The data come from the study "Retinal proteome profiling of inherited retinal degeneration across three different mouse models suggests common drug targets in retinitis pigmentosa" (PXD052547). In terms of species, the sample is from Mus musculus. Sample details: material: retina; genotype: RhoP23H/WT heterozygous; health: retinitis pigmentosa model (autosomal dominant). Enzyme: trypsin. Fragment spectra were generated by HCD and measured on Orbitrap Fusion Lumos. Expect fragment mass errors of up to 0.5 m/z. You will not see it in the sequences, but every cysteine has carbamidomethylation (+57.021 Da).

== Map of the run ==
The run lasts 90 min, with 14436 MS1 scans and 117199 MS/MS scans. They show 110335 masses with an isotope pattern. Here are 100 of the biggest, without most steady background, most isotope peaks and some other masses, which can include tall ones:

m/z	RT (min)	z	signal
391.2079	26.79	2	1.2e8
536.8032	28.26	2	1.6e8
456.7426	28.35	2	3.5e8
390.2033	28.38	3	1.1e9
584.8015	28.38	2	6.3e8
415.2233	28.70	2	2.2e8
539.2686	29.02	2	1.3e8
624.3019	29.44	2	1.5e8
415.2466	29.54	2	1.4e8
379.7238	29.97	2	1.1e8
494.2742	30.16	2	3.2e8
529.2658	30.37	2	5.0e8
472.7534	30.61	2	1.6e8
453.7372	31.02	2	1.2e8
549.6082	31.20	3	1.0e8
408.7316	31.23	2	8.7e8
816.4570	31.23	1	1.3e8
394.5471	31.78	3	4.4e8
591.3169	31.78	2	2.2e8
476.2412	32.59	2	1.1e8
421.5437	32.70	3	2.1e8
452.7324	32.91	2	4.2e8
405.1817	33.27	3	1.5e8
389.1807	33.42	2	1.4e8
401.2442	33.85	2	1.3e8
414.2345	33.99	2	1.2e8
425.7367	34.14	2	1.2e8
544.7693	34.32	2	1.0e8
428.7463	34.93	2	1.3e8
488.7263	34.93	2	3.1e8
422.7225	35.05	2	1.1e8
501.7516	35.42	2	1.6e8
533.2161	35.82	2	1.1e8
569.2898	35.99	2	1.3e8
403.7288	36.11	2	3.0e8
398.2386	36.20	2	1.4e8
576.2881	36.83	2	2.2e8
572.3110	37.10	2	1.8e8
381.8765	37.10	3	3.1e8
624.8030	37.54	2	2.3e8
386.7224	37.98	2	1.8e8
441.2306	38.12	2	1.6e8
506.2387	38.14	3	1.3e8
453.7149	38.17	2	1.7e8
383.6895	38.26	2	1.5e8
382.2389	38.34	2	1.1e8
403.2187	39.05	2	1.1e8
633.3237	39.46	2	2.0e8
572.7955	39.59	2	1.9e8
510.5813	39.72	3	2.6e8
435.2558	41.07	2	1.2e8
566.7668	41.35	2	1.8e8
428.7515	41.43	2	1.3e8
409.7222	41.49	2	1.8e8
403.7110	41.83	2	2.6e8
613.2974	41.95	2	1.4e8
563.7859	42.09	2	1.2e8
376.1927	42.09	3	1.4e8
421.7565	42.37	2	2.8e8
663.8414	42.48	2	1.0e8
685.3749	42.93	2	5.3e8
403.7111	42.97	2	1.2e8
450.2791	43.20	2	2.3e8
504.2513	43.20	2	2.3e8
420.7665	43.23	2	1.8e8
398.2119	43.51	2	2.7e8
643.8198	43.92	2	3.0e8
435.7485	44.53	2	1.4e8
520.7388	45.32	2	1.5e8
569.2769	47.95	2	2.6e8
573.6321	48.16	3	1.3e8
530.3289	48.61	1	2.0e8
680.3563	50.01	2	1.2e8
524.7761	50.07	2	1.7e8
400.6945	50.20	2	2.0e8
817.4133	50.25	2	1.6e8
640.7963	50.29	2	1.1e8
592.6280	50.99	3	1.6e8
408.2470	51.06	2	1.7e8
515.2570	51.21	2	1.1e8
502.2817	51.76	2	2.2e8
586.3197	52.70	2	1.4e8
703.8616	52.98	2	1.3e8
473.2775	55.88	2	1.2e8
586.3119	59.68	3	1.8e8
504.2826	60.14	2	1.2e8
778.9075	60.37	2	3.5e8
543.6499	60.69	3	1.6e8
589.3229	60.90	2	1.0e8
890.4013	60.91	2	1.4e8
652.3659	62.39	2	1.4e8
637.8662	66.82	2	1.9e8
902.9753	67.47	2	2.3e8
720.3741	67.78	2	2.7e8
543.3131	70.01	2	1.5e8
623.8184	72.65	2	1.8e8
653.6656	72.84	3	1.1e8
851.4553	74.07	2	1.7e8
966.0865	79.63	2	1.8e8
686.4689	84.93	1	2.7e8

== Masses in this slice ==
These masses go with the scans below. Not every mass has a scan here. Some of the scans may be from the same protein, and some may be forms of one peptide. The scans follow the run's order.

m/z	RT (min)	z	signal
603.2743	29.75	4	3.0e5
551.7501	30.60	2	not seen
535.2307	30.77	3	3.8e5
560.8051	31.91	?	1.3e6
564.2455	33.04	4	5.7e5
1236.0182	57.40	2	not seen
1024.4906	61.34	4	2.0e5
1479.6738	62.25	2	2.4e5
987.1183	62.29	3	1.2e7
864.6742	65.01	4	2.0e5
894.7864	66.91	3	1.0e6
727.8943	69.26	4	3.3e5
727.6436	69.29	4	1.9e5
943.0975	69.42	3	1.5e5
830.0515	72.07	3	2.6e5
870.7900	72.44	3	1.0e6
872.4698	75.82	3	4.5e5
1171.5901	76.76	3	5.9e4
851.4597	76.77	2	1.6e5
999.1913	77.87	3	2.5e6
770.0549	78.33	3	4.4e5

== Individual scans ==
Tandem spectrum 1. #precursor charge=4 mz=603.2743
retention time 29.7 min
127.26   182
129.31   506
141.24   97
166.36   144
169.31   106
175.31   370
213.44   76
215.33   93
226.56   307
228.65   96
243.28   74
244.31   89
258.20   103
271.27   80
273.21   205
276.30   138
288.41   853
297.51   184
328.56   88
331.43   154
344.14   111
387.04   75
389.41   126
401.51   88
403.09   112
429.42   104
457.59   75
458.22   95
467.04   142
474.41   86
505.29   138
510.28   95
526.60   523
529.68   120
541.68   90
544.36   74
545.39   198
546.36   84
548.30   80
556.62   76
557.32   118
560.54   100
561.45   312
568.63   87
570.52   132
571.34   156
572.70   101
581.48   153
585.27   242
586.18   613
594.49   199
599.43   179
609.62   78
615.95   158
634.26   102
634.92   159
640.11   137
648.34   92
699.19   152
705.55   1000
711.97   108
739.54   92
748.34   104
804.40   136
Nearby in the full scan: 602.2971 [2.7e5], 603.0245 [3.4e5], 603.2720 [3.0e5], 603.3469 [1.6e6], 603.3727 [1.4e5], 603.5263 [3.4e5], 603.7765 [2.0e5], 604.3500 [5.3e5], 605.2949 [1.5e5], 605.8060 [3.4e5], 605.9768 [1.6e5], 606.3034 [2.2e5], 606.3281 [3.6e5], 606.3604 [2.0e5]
What it could be: {"APKPDGPGGGPGGSHMGGNYGDDRR as its M+1 isotope": "85%", "something else": "15%"}
From: RNA-binding protein FUS (Fus, P56959)
Interpreted peaks: 141.24 is a2; 169.31 is b2; 175.31 is y1; 297.51 is b3; 331.43 is y2; 389.41 is b9++; 429.42 is y3-NH3; 544.36 is y4-NH3; 561.45 is y4

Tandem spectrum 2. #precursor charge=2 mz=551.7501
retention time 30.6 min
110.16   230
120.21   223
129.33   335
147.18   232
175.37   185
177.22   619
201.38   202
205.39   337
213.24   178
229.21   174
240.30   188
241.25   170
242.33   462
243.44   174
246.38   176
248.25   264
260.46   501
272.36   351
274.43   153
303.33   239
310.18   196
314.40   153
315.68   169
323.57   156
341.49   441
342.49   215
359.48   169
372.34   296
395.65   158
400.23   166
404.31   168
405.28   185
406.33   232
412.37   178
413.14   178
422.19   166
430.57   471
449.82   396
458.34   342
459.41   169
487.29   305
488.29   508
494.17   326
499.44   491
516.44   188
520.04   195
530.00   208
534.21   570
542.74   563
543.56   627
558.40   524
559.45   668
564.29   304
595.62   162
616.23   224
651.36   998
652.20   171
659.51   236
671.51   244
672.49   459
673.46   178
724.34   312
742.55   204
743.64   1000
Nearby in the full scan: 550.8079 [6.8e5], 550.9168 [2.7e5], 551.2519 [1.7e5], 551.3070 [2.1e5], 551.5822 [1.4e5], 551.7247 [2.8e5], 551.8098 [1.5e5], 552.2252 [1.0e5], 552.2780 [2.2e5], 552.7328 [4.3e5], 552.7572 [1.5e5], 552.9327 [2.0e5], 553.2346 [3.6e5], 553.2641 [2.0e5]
What it could be: {"QWDGEQSPR": "98%"}
From: Methyl-CpG-binding domain protein 5 (Mbd5, B1AYB6)
Interpreted peaks: 175.37 is y1; 272.36 is y2; 359.48 is y3; 412.37 is b3-H2O; 487.29 is y4 or b4; 542.74 is precursor-H2O++; 616.23 is b5 or y5

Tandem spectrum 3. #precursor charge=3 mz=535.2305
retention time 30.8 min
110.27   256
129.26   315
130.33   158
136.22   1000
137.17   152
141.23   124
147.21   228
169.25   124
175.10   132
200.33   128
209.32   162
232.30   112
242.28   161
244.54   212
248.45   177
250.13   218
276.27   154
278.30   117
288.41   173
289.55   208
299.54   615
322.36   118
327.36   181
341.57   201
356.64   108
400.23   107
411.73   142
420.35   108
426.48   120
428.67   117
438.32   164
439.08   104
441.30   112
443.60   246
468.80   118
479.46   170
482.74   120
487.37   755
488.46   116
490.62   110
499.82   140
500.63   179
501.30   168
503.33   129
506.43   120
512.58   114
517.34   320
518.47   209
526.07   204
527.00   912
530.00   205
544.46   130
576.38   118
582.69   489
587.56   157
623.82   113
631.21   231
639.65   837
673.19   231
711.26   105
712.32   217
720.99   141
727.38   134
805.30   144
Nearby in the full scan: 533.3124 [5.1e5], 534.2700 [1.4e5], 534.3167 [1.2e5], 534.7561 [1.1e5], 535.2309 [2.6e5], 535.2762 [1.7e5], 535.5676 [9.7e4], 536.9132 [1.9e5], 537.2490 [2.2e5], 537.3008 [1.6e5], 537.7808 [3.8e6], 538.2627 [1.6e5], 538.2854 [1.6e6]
What it could be: {"YYNYDSSSHPQSR": "99%"}
From: Non-lysosomal glucosylceramidase (Gba2, Q69ZF3)
Interpreted peaks: 136.22 is imm. Y; 175.10 is y1; 441.30 is b3; 487.37 is y4; 488.46 is y4 M+1; 490.62 is b8++; 500.63 is y9++; 582.69 is y10++; 639.65 is y11++; 711.26 is y6; 720.99 is y12++

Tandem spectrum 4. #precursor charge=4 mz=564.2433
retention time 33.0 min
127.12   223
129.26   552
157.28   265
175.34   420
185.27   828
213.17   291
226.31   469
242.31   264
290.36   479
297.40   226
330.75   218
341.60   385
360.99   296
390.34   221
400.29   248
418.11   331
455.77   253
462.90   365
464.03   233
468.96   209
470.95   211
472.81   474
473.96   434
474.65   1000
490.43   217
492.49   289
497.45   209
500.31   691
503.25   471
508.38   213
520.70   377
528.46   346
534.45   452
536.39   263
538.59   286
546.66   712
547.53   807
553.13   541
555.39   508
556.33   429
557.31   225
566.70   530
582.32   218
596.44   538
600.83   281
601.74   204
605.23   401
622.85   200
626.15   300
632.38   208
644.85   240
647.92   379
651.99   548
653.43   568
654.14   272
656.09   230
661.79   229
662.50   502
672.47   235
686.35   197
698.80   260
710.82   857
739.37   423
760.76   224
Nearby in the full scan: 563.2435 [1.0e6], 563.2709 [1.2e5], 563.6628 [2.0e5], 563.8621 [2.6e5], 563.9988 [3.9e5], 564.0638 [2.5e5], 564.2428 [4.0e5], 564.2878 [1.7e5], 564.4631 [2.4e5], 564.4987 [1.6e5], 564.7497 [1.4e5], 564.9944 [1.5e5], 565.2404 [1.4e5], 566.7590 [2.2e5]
What it could be: none found

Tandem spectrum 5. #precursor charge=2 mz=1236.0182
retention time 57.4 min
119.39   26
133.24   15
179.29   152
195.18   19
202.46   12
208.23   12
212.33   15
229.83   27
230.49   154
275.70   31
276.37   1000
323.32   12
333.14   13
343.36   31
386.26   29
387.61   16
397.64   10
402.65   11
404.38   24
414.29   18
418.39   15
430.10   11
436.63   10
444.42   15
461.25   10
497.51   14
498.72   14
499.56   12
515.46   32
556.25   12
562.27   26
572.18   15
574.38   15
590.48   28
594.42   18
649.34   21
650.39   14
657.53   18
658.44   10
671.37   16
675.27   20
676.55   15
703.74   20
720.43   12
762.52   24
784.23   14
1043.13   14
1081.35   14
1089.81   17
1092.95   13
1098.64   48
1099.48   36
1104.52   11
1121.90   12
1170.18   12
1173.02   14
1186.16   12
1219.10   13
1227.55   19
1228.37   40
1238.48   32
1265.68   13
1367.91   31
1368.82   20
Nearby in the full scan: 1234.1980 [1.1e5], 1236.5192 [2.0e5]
What it could be: {"TQLGDCSGIGDPTHYGYSTGQPC": "99%"}
From: Sodium/potassium-transporting ATPase subunit beta-2 (Atp1b2, P14231)
Interpreted peaks: 179.29 is y1; 230.49 is b2; 276.37 is y2; 343.36 is b3; 386.26 is y3-H2O; 404.38 is y3; 515.46 is b5; 562.27 is y5; 649.34 is y6; 762.52 is b7; 1098.64 is b21++; 1367.91 is y12; 1368.82 is y12 M+1

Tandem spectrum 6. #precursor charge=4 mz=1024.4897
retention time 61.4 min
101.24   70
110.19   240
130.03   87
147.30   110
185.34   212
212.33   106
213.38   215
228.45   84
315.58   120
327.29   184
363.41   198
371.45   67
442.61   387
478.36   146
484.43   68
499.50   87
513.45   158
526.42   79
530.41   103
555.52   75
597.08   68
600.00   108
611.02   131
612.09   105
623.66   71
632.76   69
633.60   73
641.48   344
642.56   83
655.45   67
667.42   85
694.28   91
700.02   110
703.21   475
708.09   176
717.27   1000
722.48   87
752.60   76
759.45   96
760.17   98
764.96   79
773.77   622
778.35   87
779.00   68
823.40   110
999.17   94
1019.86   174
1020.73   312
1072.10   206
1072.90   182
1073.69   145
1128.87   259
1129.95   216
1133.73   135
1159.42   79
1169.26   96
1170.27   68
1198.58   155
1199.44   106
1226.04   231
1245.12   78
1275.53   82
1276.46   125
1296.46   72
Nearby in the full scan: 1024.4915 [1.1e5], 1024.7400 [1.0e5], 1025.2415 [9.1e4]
What it could be: {"LVLGTHTSDEQN(deam)HLVIASVQLPNDDAQFDASHYDSEK": "25%", "LVLGTHTSDEQNHLVIASVQLPNDDAQFDASHYDSEK as its M+1 isotope": "25%", "LVLGTHTSDEQ(deam)NHLVIASVQLPNDDAQFDASHYDSEK": "20%", "LVLGTHTSDEQNHLVIASVQLPNDDAQ(deam)FDASHYDSEK": "15%", "something else": "15%"}
From: Histone-binding protein RBBP4 (Rbbp4, Q60972)
Interpreted peaks (top candidate): 110.19 is imm. H; 147.30 is y1; 185.34 is a2; 213.38 is b2; 363.41 is y3; 478.36 is y4; 484.43 is b5; 526.42 is y9++; 600.00 is y10++; 641.48 is y5; 642.56 is y5 M+1; 694.28 is y18+++; 717.27 is b13++; 722.48 is b7; 773.77 is b14++ or y21-H2O+++; 778.35 is y6; 1133.73 is y20++; 1198.58 is y10; 1199.44 is y10 M+1; 1226.04 is y22++ or b23-H2O++; 1245.12 is b34+++; 1275.53 is y23++

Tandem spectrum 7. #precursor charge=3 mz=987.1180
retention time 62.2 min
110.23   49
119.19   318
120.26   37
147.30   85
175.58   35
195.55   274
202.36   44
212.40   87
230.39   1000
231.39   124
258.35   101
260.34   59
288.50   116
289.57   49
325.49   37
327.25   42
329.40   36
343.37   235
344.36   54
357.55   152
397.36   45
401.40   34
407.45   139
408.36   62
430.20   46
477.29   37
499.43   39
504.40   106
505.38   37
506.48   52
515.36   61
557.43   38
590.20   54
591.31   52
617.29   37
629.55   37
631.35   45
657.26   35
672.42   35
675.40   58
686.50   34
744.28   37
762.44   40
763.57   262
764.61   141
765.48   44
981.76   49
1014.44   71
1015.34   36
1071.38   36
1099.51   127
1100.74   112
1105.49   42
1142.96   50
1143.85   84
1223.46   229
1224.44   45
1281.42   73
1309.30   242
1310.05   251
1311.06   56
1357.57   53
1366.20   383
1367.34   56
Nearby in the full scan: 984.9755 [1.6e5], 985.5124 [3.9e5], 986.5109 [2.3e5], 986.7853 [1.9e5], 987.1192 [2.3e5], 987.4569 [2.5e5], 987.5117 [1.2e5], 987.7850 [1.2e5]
Against scan 5, the neutral mass is about 488.31 Da heavier. Recurring here: that scan's b2, b3, b5 and b7.
What it could be: {"TQLGDCSGIGDPTHYGYSTGQ(deam)PCVFIK": "85%", "something else": "15%"}
From: Sodium/potassium-transporting ATPase subunit beta-2 (Atp1b2, P14231)
Interpreted peaks: 110.23 is imm. H; 147.30 is y1; 202.36 is a2; 212.40 is b2-H2O; 230.39 is b2; 258.35 is b5++; 260.34 is y2; 343.37 is b3; 407.45 is y3; 506.48 is y4; 515.36 is b5; 675.40 is b6; 762.44 is b7; 763.57 is y6; 764.61 is y6 M+1; 1071.38 is y19++; 1223.46 is y22++; 1309.30 is y24++

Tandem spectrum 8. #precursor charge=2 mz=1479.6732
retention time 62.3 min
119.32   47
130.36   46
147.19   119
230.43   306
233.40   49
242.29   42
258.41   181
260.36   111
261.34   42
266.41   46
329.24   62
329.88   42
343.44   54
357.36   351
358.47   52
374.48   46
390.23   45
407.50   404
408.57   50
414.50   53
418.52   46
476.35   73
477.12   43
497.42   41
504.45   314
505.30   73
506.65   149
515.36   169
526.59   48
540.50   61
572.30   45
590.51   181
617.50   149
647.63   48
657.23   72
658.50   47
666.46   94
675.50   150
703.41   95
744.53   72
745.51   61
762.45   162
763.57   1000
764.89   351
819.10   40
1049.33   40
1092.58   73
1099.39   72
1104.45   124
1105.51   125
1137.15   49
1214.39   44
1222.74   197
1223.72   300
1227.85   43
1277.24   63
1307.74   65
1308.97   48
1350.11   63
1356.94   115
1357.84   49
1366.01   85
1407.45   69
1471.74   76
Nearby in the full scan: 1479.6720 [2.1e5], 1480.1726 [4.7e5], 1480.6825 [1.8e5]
Against scan 7, the neutral mass is about 1.00 Da lighter. Recurring here: scan 7's b5, b6, b7, y1, y2, y3, y4 and y6.
What it could be: {"TQLGDCSGIGDPTHYGYSTGQPCVFIK": "99%"}
From: Sodium/potassium-transporting ATPase subunit beta-2 (Atp1b2, P14231)
Interpreted peaks: 130.36 is y1-NH3; 147.19 is y1; 230.43 is b2; 242.29 is y2-H2O; 260.36 is y2; 343.44 is b3; 407.50 is y3; 408.57 is y3 M+1; 497.42 is b5-H2O; 506.65 is y4; 515.36 is b5; 658.50 is b6-NH3; 666.46 is y5; 675.50 is b6; 744.53 is b7-H2O; 762.45 is b7; 763.57 is y6; 1099.39 is y20++; 1104.45 is b11; 1222.74 is y22++; 1356.94 is y12; 1357.84 is y12 M+1

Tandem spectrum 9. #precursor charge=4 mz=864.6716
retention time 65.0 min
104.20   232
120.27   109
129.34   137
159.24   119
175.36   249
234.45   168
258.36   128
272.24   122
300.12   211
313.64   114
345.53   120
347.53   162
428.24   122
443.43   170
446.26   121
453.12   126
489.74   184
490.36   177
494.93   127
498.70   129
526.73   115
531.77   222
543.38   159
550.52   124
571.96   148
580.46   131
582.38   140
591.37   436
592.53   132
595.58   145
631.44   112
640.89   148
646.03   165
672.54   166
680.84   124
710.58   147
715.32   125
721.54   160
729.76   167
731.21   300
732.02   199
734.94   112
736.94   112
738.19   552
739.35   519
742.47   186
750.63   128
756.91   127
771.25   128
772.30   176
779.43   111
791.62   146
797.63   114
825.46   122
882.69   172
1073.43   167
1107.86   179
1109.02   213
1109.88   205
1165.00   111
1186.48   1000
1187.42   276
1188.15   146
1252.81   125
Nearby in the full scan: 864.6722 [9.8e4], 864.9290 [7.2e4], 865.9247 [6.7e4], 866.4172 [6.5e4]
What it could be: {"AN(deam)LEAFTADKDIAITSDKPAAAVGMAGSFTDAER": "60%", "ANLEAFTADKDIAITSDKPAAAVGMAGSFTDAER as its M+1 isotope": "10%", "something else": "30%"}
From: Kinesin-1 heavy chain (Kif5b, Q61768), if the peptide is right
Interpreted peaks (top candidate): 104.20 is imm. M; 120.27 is imm. F; 159.24 is a2; 175.36 is y1; 272.24 is a3; 300.12 is b3; 490.36 is y4; 531.77 is b10++; 591.37 is y5; 592.53 is y5 M+1; 646.03 is b12++; 738.19 is b14++ or y6; 825.46 is y7; 1073.43 is b21++; 1109.02 is b22++; 1186.48 is b24++

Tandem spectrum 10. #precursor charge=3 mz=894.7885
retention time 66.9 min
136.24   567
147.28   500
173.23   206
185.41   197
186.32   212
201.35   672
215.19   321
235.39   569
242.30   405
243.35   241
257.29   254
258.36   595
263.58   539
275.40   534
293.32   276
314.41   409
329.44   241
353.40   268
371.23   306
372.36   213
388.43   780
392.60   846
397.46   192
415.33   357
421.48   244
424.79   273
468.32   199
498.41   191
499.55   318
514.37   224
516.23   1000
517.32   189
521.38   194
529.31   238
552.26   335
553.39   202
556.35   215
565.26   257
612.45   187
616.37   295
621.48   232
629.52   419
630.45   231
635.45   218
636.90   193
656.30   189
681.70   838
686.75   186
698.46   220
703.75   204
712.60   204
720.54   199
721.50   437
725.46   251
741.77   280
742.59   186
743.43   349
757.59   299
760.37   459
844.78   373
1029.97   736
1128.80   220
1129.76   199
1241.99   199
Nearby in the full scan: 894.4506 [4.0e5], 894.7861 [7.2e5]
What it could be: {"AELTNSGSPYYQELVGQSQLQLQK as its M+1 isotope": "90%"}
From: Interphotoreceptor matrix proteoglycan 1 (Impg1, Q8R1W8)
Interpreted peaks: 136.24 is imm. Y; 147.28 is y1; 173.23 is a2; 201.35 is b2; 257.29 is y2-H2O; 275.40 is y2; 314.41 is b3; 388.43 is y3; 397.46 is b4-H2O; 415.33 is b4; 498.41 is y4-H2O; 516.23 is y4; 517.32 is y4 M+1; 529.31 is b5; 565.26 is y10++; 616.37 is b6; 621.48 is y11++; 629.52 is y5; 656.30 is b12++ or b7-NH3; 757.59 is y6; 760.37 is b8; 844.78 is y7; 1029.97 is y9; 1128.80 is y10; 1129.76 is y10 M+1; 1241.99 is y11

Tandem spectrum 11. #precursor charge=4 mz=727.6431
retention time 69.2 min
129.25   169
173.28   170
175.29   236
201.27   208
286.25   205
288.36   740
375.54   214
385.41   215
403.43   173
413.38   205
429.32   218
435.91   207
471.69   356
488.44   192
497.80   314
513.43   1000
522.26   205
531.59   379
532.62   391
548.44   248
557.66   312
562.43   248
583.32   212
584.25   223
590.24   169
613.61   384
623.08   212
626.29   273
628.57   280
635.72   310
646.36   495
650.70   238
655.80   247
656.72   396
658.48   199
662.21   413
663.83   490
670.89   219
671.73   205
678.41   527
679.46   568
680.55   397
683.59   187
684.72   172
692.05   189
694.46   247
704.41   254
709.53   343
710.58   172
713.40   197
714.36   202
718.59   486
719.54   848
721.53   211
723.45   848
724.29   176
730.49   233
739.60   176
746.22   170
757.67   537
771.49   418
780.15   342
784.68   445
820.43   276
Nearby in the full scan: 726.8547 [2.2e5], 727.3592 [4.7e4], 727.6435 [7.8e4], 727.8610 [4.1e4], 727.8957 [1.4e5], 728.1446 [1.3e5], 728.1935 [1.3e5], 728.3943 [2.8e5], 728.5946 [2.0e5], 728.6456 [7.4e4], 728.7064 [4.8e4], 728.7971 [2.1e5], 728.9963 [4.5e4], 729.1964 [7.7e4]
What it could be: {"LGKEETVLATVQALQTASHLSQQADLR": "99%"}
From: Dolichyl-diphosphooligosaccharide--protein glycosyltransferase subunit 2 (Rpn2, Q9DBG6)
Interpreted peaks: 175.29 is y1; 288.36 is y2; 385.41 is y3-H2O; 403.43 is y3; 435.91 is b8++; 471.69 is b9++; 522.26 is b10++; 557.66 is b5; 623.08 is y17+++; 635.72 is b12++; 656.72 is y18+++; 658.48 is b6; 723.45 is precursor-H2O++++; 730.49 is y6; 739.60 is b7-H2O; 757.67 is b7; 784.68 is y14++

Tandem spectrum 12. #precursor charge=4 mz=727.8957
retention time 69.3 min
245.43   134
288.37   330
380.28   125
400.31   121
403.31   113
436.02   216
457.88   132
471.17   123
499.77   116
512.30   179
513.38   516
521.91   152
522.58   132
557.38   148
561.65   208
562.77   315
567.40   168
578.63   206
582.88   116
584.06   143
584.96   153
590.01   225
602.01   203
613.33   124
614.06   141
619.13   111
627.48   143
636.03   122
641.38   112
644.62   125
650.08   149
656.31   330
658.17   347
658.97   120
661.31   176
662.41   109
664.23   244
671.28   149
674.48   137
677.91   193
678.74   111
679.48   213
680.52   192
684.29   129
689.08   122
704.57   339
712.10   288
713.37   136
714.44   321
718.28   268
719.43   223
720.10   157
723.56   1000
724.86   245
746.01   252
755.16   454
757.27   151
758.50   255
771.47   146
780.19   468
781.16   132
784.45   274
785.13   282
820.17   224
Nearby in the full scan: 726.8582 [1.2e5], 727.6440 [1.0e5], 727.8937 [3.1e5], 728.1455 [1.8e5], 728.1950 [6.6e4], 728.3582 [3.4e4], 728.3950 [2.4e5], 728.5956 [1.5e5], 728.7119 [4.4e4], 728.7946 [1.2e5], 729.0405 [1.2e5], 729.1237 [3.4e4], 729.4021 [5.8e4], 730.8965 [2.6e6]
What it could be: {"LGKEETVLATVQALQTASHLSQQADLR as its M+1 isotope": "85%", "something else": "15%"}
From: Dolichyl-diphosphooligosaccharide--protein glycosyltransferase subunit 2 (Rpn2, Q9DBG6)
Interpreted peaks: 288.37 is y2; 403.31 is y3; 521.91 is b10++; 557.38 is b5; 656.31 is y18+++; 658.17 is b6; 658.97 is b6 M+1; 757.27 is b7; 784.45 is y14++ or y22+++; 820.17 is y15++

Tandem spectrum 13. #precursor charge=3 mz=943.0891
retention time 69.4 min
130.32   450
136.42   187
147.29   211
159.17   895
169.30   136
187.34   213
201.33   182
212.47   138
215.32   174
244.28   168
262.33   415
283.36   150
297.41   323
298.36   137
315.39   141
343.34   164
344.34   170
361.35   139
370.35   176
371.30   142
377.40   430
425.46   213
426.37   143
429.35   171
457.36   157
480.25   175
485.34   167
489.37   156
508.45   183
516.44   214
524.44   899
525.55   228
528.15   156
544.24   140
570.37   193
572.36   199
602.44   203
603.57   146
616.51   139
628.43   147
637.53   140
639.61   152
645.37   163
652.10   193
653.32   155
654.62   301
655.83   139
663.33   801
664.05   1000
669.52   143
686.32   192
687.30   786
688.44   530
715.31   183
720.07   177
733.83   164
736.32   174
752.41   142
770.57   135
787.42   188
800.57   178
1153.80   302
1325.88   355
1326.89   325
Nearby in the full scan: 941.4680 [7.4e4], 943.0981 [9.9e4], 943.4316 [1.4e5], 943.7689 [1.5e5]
What it could be: {"VDQNDNTSLQWSNPAQQTLYFDDK": "90%"}
From: Cell adhesion molecule 2 (Cadm2, Q8BLQ9)
Interpreted peaks: 136.42 is imm. Y; 147.29 is y1; 159.17 is imm. W; 187.34 is a2; 215.32 is b2; 244.28 is y2-H2O; 262.33 is y2; 315.39 is a3; 343.34 is b3; 377.40 is y3; 457.36 is b4; 524.44 is y4; 525.55 is y4 M+1; 572.36 is b5; 663.33 is y11++; 669.52 is y5-H2O or b6-NH3; 687.30 is y5; 787.42 is b7; 800.57 is y6; 1325.88 is y11; 1326.89 is y11 M+1

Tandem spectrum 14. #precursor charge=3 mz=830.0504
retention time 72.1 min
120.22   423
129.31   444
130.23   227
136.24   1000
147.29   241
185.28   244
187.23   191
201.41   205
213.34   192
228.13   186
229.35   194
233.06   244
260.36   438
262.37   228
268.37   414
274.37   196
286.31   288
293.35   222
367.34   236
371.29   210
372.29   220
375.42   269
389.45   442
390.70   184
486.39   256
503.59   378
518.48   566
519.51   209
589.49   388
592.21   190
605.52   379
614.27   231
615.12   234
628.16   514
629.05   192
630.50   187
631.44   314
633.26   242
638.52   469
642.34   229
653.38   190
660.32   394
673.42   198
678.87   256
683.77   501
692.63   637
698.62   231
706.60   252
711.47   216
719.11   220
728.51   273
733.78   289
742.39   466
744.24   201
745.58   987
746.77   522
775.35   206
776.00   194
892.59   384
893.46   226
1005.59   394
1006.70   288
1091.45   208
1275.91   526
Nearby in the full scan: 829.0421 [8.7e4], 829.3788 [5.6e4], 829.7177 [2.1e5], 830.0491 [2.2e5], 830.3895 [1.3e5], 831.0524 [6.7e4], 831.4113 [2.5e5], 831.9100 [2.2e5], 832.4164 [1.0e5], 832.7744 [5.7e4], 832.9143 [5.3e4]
What it could be: {"SKDEEADSDNYEVLFNLEELK as its M+1 isotope": "50%", "SKDEEADSDN(deam)YEVLFNLEELK": "35%", "something else": "15%"}
From: Prolyl endopeptidase-like (Prepl, Q8C167), if the peptide is right
Interpreted peaks (top candidate): 120.22 is imm. F; 129.31 is y1-H2O; 136.24 is imm. Y; 147.29 is y1; 260.36 is y2; 371.29 is y3-H2O; 372.29 is y3-NH3; 389.45 is y3; 503.59 is y8++; 518.48 is y4; 519.51 is y4 M+1; 589.49 is b5; 628.16 is b11++; 631.44 is y5; 642.34 is b6-H2O; 660.32 is b6; 692.63 is b12++; 728.51 is y6-NH3; 745.58 is y6; 746.77 is y6 M+1; 775.35 is b7; 892.59 is y7; 893.46 is y7 M+1; 1005.59 is y8; 1006.70 is y8 M+1; 1091.45 is b10

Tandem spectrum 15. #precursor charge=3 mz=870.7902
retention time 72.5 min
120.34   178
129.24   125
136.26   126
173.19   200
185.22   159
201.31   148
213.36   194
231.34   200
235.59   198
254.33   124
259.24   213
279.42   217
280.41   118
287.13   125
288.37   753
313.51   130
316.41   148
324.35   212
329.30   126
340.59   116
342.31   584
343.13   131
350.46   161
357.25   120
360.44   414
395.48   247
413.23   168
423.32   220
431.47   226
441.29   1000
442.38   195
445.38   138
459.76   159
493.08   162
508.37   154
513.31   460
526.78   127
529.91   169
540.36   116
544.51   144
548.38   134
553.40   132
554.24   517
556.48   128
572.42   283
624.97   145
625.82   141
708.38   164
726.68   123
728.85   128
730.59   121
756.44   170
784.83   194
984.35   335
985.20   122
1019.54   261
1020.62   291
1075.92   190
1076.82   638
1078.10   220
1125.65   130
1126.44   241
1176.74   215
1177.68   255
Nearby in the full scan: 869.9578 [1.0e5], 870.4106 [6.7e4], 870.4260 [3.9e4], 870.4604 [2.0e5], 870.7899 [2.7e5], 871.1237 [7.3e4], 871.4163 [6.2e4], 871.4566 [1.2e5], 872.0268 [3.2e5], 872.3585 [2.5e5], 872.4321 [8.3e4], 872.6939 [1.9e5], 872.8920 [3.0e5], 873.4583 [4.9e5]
What it could be: {"EETVLATVQALQTASHLSQQADLR as its M+1 isotope": "65%", "something else": "35%"}
From: Dolichyl-diphosphooligosaccharide--protein glycosyltransferase subunit 2 (Rpn2, Q9DBG6), if the peptide is right
Interpreted peaks: 259.24 is b2; 288.37 is y2; 342.31 is b3-H2O; 360.44 is b3; 441.29 is b4-H2O; 442.38 is b4-H2O M+1; 572.42 is b5; 728.85 is b14++; 730.59 is y6; 784.83 is y14++ or y22+++; 984.35 is y18++; 1019.54 is y19++; 1125.65 is y21++

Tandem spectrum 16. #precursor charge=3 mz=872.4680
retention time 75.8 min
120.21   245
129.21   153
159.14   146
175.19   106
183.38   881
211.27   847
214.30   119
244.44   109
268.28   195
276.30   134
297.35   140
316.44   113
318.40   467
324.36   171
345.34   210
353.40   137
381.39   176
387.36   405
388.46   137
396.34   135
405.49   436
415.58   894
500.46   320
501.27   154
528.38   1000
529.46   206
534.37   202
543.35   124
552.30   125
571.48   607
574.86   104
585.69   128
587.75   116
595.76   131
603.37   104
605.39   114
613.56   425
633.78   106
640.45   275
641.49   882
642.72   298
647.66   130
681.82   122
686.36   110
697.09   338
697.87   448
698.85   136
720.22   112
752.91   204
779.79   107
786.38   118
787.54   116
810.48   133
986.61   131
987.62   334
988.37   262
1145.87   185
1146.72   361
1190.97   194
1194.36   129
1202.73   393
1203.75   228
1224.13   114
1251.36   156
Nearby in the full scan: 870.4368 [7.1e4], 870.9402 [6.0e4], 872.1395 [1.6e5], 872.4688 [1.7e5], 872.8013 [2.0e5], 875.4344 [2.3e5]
What it could be: {"IPIGFIPLGQTSSLSHTLFAESGNK as its M+1 isotope": "90%"}
From: Acylglycerol kinase, mitochondrial (Agk, Q9ESW4)
Interpreted peaks: 120.21 is imm. F; 129.21 is y1-H2O; 183.38 is a2; 211.27 is b2; 318.40 is y3; 324.36 is b3; 353.40 is a4; 381.39 is b4; 405.49 is y4; 500.46 is a5; 528.38 is b5; 529.46 is b5 M+1; 534.37 is y5; 605.39 is y6; 641.49 is b6; 647.66 is b13-H2O++; 987.62 is y19++; 1202.73 is y23++; 1251.36 is y24++

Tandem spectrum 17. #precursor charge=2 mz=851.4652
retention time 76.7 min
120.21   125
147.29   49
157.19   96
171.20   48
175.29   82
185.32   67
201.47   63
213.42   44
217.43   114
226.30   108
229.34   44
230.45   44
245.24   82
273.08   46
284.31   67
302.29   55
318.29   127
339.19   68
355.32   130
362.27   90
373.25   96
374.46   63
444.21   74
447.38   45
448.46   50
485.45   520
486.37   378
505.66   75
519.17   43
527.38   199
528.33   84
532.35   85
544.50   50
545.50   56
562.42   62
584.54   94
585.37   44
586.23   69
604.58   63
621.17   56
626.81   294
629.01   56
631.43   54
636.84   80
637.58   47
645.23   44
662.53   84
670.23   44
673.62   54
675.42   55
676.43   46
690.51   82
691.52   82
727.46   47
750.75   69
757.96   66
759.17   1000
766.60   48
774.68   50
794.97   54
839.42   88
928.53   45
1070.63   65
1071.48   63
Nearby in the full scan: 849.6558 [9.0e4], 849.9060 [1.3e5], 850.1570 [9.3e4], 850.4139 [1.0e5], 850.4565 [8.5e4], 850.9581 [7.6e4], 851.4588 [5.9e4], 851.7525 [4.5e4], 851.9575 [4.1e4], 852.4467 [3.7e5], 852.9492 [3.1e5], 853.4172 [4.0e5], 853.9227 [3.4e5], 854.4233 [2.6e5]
What it could be: unknown

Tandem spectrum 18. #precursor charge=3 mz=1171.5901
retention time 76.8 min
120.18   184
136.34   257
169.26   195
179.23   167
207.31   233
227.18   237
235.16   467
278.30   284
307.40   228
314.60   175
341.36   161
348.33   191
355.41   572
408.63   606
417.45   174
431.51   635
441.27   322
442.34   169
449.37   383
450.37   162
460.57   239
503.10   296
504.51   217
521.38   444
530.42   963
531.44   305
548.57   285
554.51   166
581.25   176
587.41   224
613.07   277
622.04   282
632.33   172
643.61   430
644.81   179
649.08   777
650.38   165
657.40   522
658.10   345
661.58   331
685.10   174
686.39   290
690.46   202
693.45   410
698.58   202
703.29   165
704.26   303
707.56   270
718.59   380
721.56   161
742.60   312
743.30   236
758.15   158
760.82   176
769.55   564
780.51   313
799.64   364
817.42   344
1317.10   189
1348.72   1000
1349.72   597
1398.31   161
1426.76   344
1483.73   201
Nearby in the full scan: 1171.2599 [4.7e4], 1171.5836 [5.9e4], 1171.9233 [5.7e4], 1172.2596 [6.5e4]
What it could be: {"AYLTVLGVPEKPQISGFSSPVM(ox)EGDLMQLTCK as its M+1 isotope": "55%", "AYLTVLGVPEKPQ(deam)ISGFSSPVM(ox)EGDLMQLTCK": "15%", "AYLTVLGVPEKPQISGFSSPVM(ox)EGDLMQ(deam)LTCK": "5%", "something else": "25%"}
From: Cell adhesion molecule 2 (Cadm2, Q8BLQ9), if the peptide is right
Interpreted peaks (top candidate): 120.18 is imm. F; 136.34 is imm. Y; 207.31 is a2; 235.16 is b2; 307.40 is y2; 348.33 is b3; 449.37 is b4; 521.38 is y4; 530.42 is b5-H2O; 531.44 is b5-H2O M+1; 548.57 is b5; 632.33 is y5-NH3; 661.58 is b6; 718.59 is b7; 769.55 is y13++; 780.51 is y6; 817.42 is b8

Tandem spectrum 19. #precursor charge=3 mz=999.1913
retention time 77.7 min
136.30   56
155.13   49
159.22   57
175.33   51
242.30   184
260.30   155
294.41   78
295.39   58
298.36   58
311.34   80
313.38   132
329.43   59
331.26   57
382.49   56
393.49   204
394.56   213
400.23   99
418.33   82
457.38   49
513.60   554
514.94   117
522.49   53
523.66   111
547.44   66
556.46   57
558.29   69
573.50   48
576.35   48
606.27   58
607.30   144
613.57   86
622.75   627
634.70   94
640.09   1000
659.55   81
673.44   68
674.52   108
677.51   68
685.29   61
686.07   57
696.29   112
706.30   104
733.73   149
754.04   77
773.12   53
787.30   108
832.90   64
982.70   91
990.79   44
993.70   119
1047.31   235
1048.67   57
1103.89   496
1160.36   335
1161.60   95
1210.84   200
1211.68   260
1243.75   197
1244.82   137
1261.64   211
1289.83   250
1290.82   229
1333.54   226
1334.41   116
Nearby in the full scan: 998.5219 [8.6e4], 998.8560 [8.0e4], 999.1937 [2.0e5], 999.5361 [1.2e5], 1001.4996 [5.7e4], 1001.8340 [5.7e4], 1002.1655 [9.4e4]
What it could be: none found

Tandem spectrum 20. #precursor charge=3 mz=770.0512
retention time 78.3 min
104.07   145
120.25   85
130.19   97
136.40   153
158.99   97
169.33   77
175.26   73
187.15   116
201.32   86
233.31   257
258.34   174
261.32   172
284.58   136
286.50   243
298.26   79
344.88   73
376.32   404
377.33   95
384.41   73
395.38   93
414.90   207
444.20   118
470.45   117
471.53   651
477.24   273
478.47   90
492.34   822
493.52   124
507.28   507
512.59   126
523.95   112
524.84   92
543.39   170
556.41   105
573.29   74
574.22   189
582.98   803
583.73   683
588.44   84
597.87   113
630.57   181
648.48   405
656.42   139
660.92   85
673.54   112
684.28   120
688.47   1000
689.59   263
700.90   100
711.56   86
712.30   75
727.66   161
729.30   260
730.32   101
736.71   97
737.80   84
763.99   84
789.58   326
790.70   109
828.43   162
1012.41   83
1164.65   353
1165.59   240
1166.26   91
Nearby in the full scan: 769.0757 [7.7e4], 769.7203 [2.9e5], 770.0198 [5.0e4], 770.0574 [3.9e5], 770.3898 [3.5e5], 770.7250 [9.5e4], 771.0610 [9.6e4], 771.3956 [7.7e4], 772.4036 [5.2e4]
What it could be: {"WVDTQVVLAMPYDTPVPGYR as its M+1 isotope": "85%", "something else": "15%"}
From: Glycogen phosphorylase, muscle form (Pygm, Q9WUB3)
Interpreted peaks: 104.07 is imm. M; 136.40 is imm. Y; 175.26 is y1; 344.88 is y6++; 395.38 is y3; 471.53 is b8++; 492.34 is y4; 493.52 is y4 M+1; 573.29 is y5-H2O; 582.98 is y10++; 648.48 is y11++; 684.28 is y12++; 688.47 is y6; 689.59 is y6 M+1; 712.30 is b6-NH3; 729.30 is b6; 730.32 is b6 M+1; 763.99 is precursor-H2O+++; 789.58 is y7; 790.70 is y7 M+1; 828.43 is b7; 1164.65 is y10; 1165.59 is y10 M+1

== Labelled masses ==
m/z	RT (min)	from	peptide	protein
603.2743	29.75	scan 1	APKPDGPGGGPGGSHMGGNYGDDRR as its M+1 isotope	Fus
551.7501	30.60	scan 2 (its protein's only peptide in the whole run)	QWDGEQSPR	Mbd5 (rests on one peptide)
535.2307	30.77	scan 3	YYNYDSSSHPQSR	Gba2
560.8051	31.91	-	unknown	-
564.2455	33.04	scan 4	unknown	-
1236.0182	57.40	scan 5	TQLGDCSGIGDPTHYGYSTGQPC	Atp1b2
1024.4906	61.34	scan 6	LVLGTHTSDEQN(deam)HLVIASVQLPNDDAQFDASHYDSEK (modification uncertain)	Rbbp4
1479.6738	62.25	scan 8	TQLGDCSGIGDPTHYGYSTGQPCVFIK	Atp1b2
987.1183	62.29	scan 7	TQLGDCSGIGDPTHYGYSTGQ(deam)PCVFIK	Atp1b2
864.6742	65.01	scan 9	AN(deam)LEAFTADKDIAITSDKPAAAVGMAGSFTDAER (uncertain)	Kif5b, if the peptide is right
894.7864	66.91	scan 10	AELTNSGSPYYQELVGQSQLQLQK as its M+1 isotope	Impg1
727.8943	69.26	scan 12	LGKEETVLATVQALQTASHLSQQADLR as its M+1 isotope	Rpn2
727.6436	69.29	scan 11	LGKEETVLATVQALQTASHLSQQADLR	Rpn2
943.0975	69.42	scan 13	VDQNDNTSLQWSNPAQQTLYFDDK	Cadm2
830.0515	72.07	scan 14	SKDEEADSDNYEVLFNLEELK as its M+1 isotope (only a guess)	Prepl, if the peptide is right
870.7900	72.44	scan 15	EETVLATVQALQTASHLSQQADLR as its M+1 isotope (uncertain)	Rpn2, if the peptide is right
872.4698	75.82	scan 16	IPIGFIPLGQTSSLSHTLFAESGNK as its M+1 isotope	Agk
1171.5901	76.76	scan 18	AYLTVLGVPEKPQISGFSSPVM(ox)EGDLMQLTCK as its M+1 isotope (uncertain)	Cadm2, if the peptide is right
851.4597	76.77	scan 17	unknown	-
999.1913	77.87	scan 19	unknown	-
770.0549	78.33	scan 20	WVDTQVVLAMPYDTPVPGYR as its M+1 isotope	Pygm

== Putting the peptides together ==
- Scans 5, 7 and 8: 2 peptides of Sodium/potassium-transporting ATPase subunit beta-2 (Atp1b2, P14231). These scans cover residues 155-181 of its 290 residues.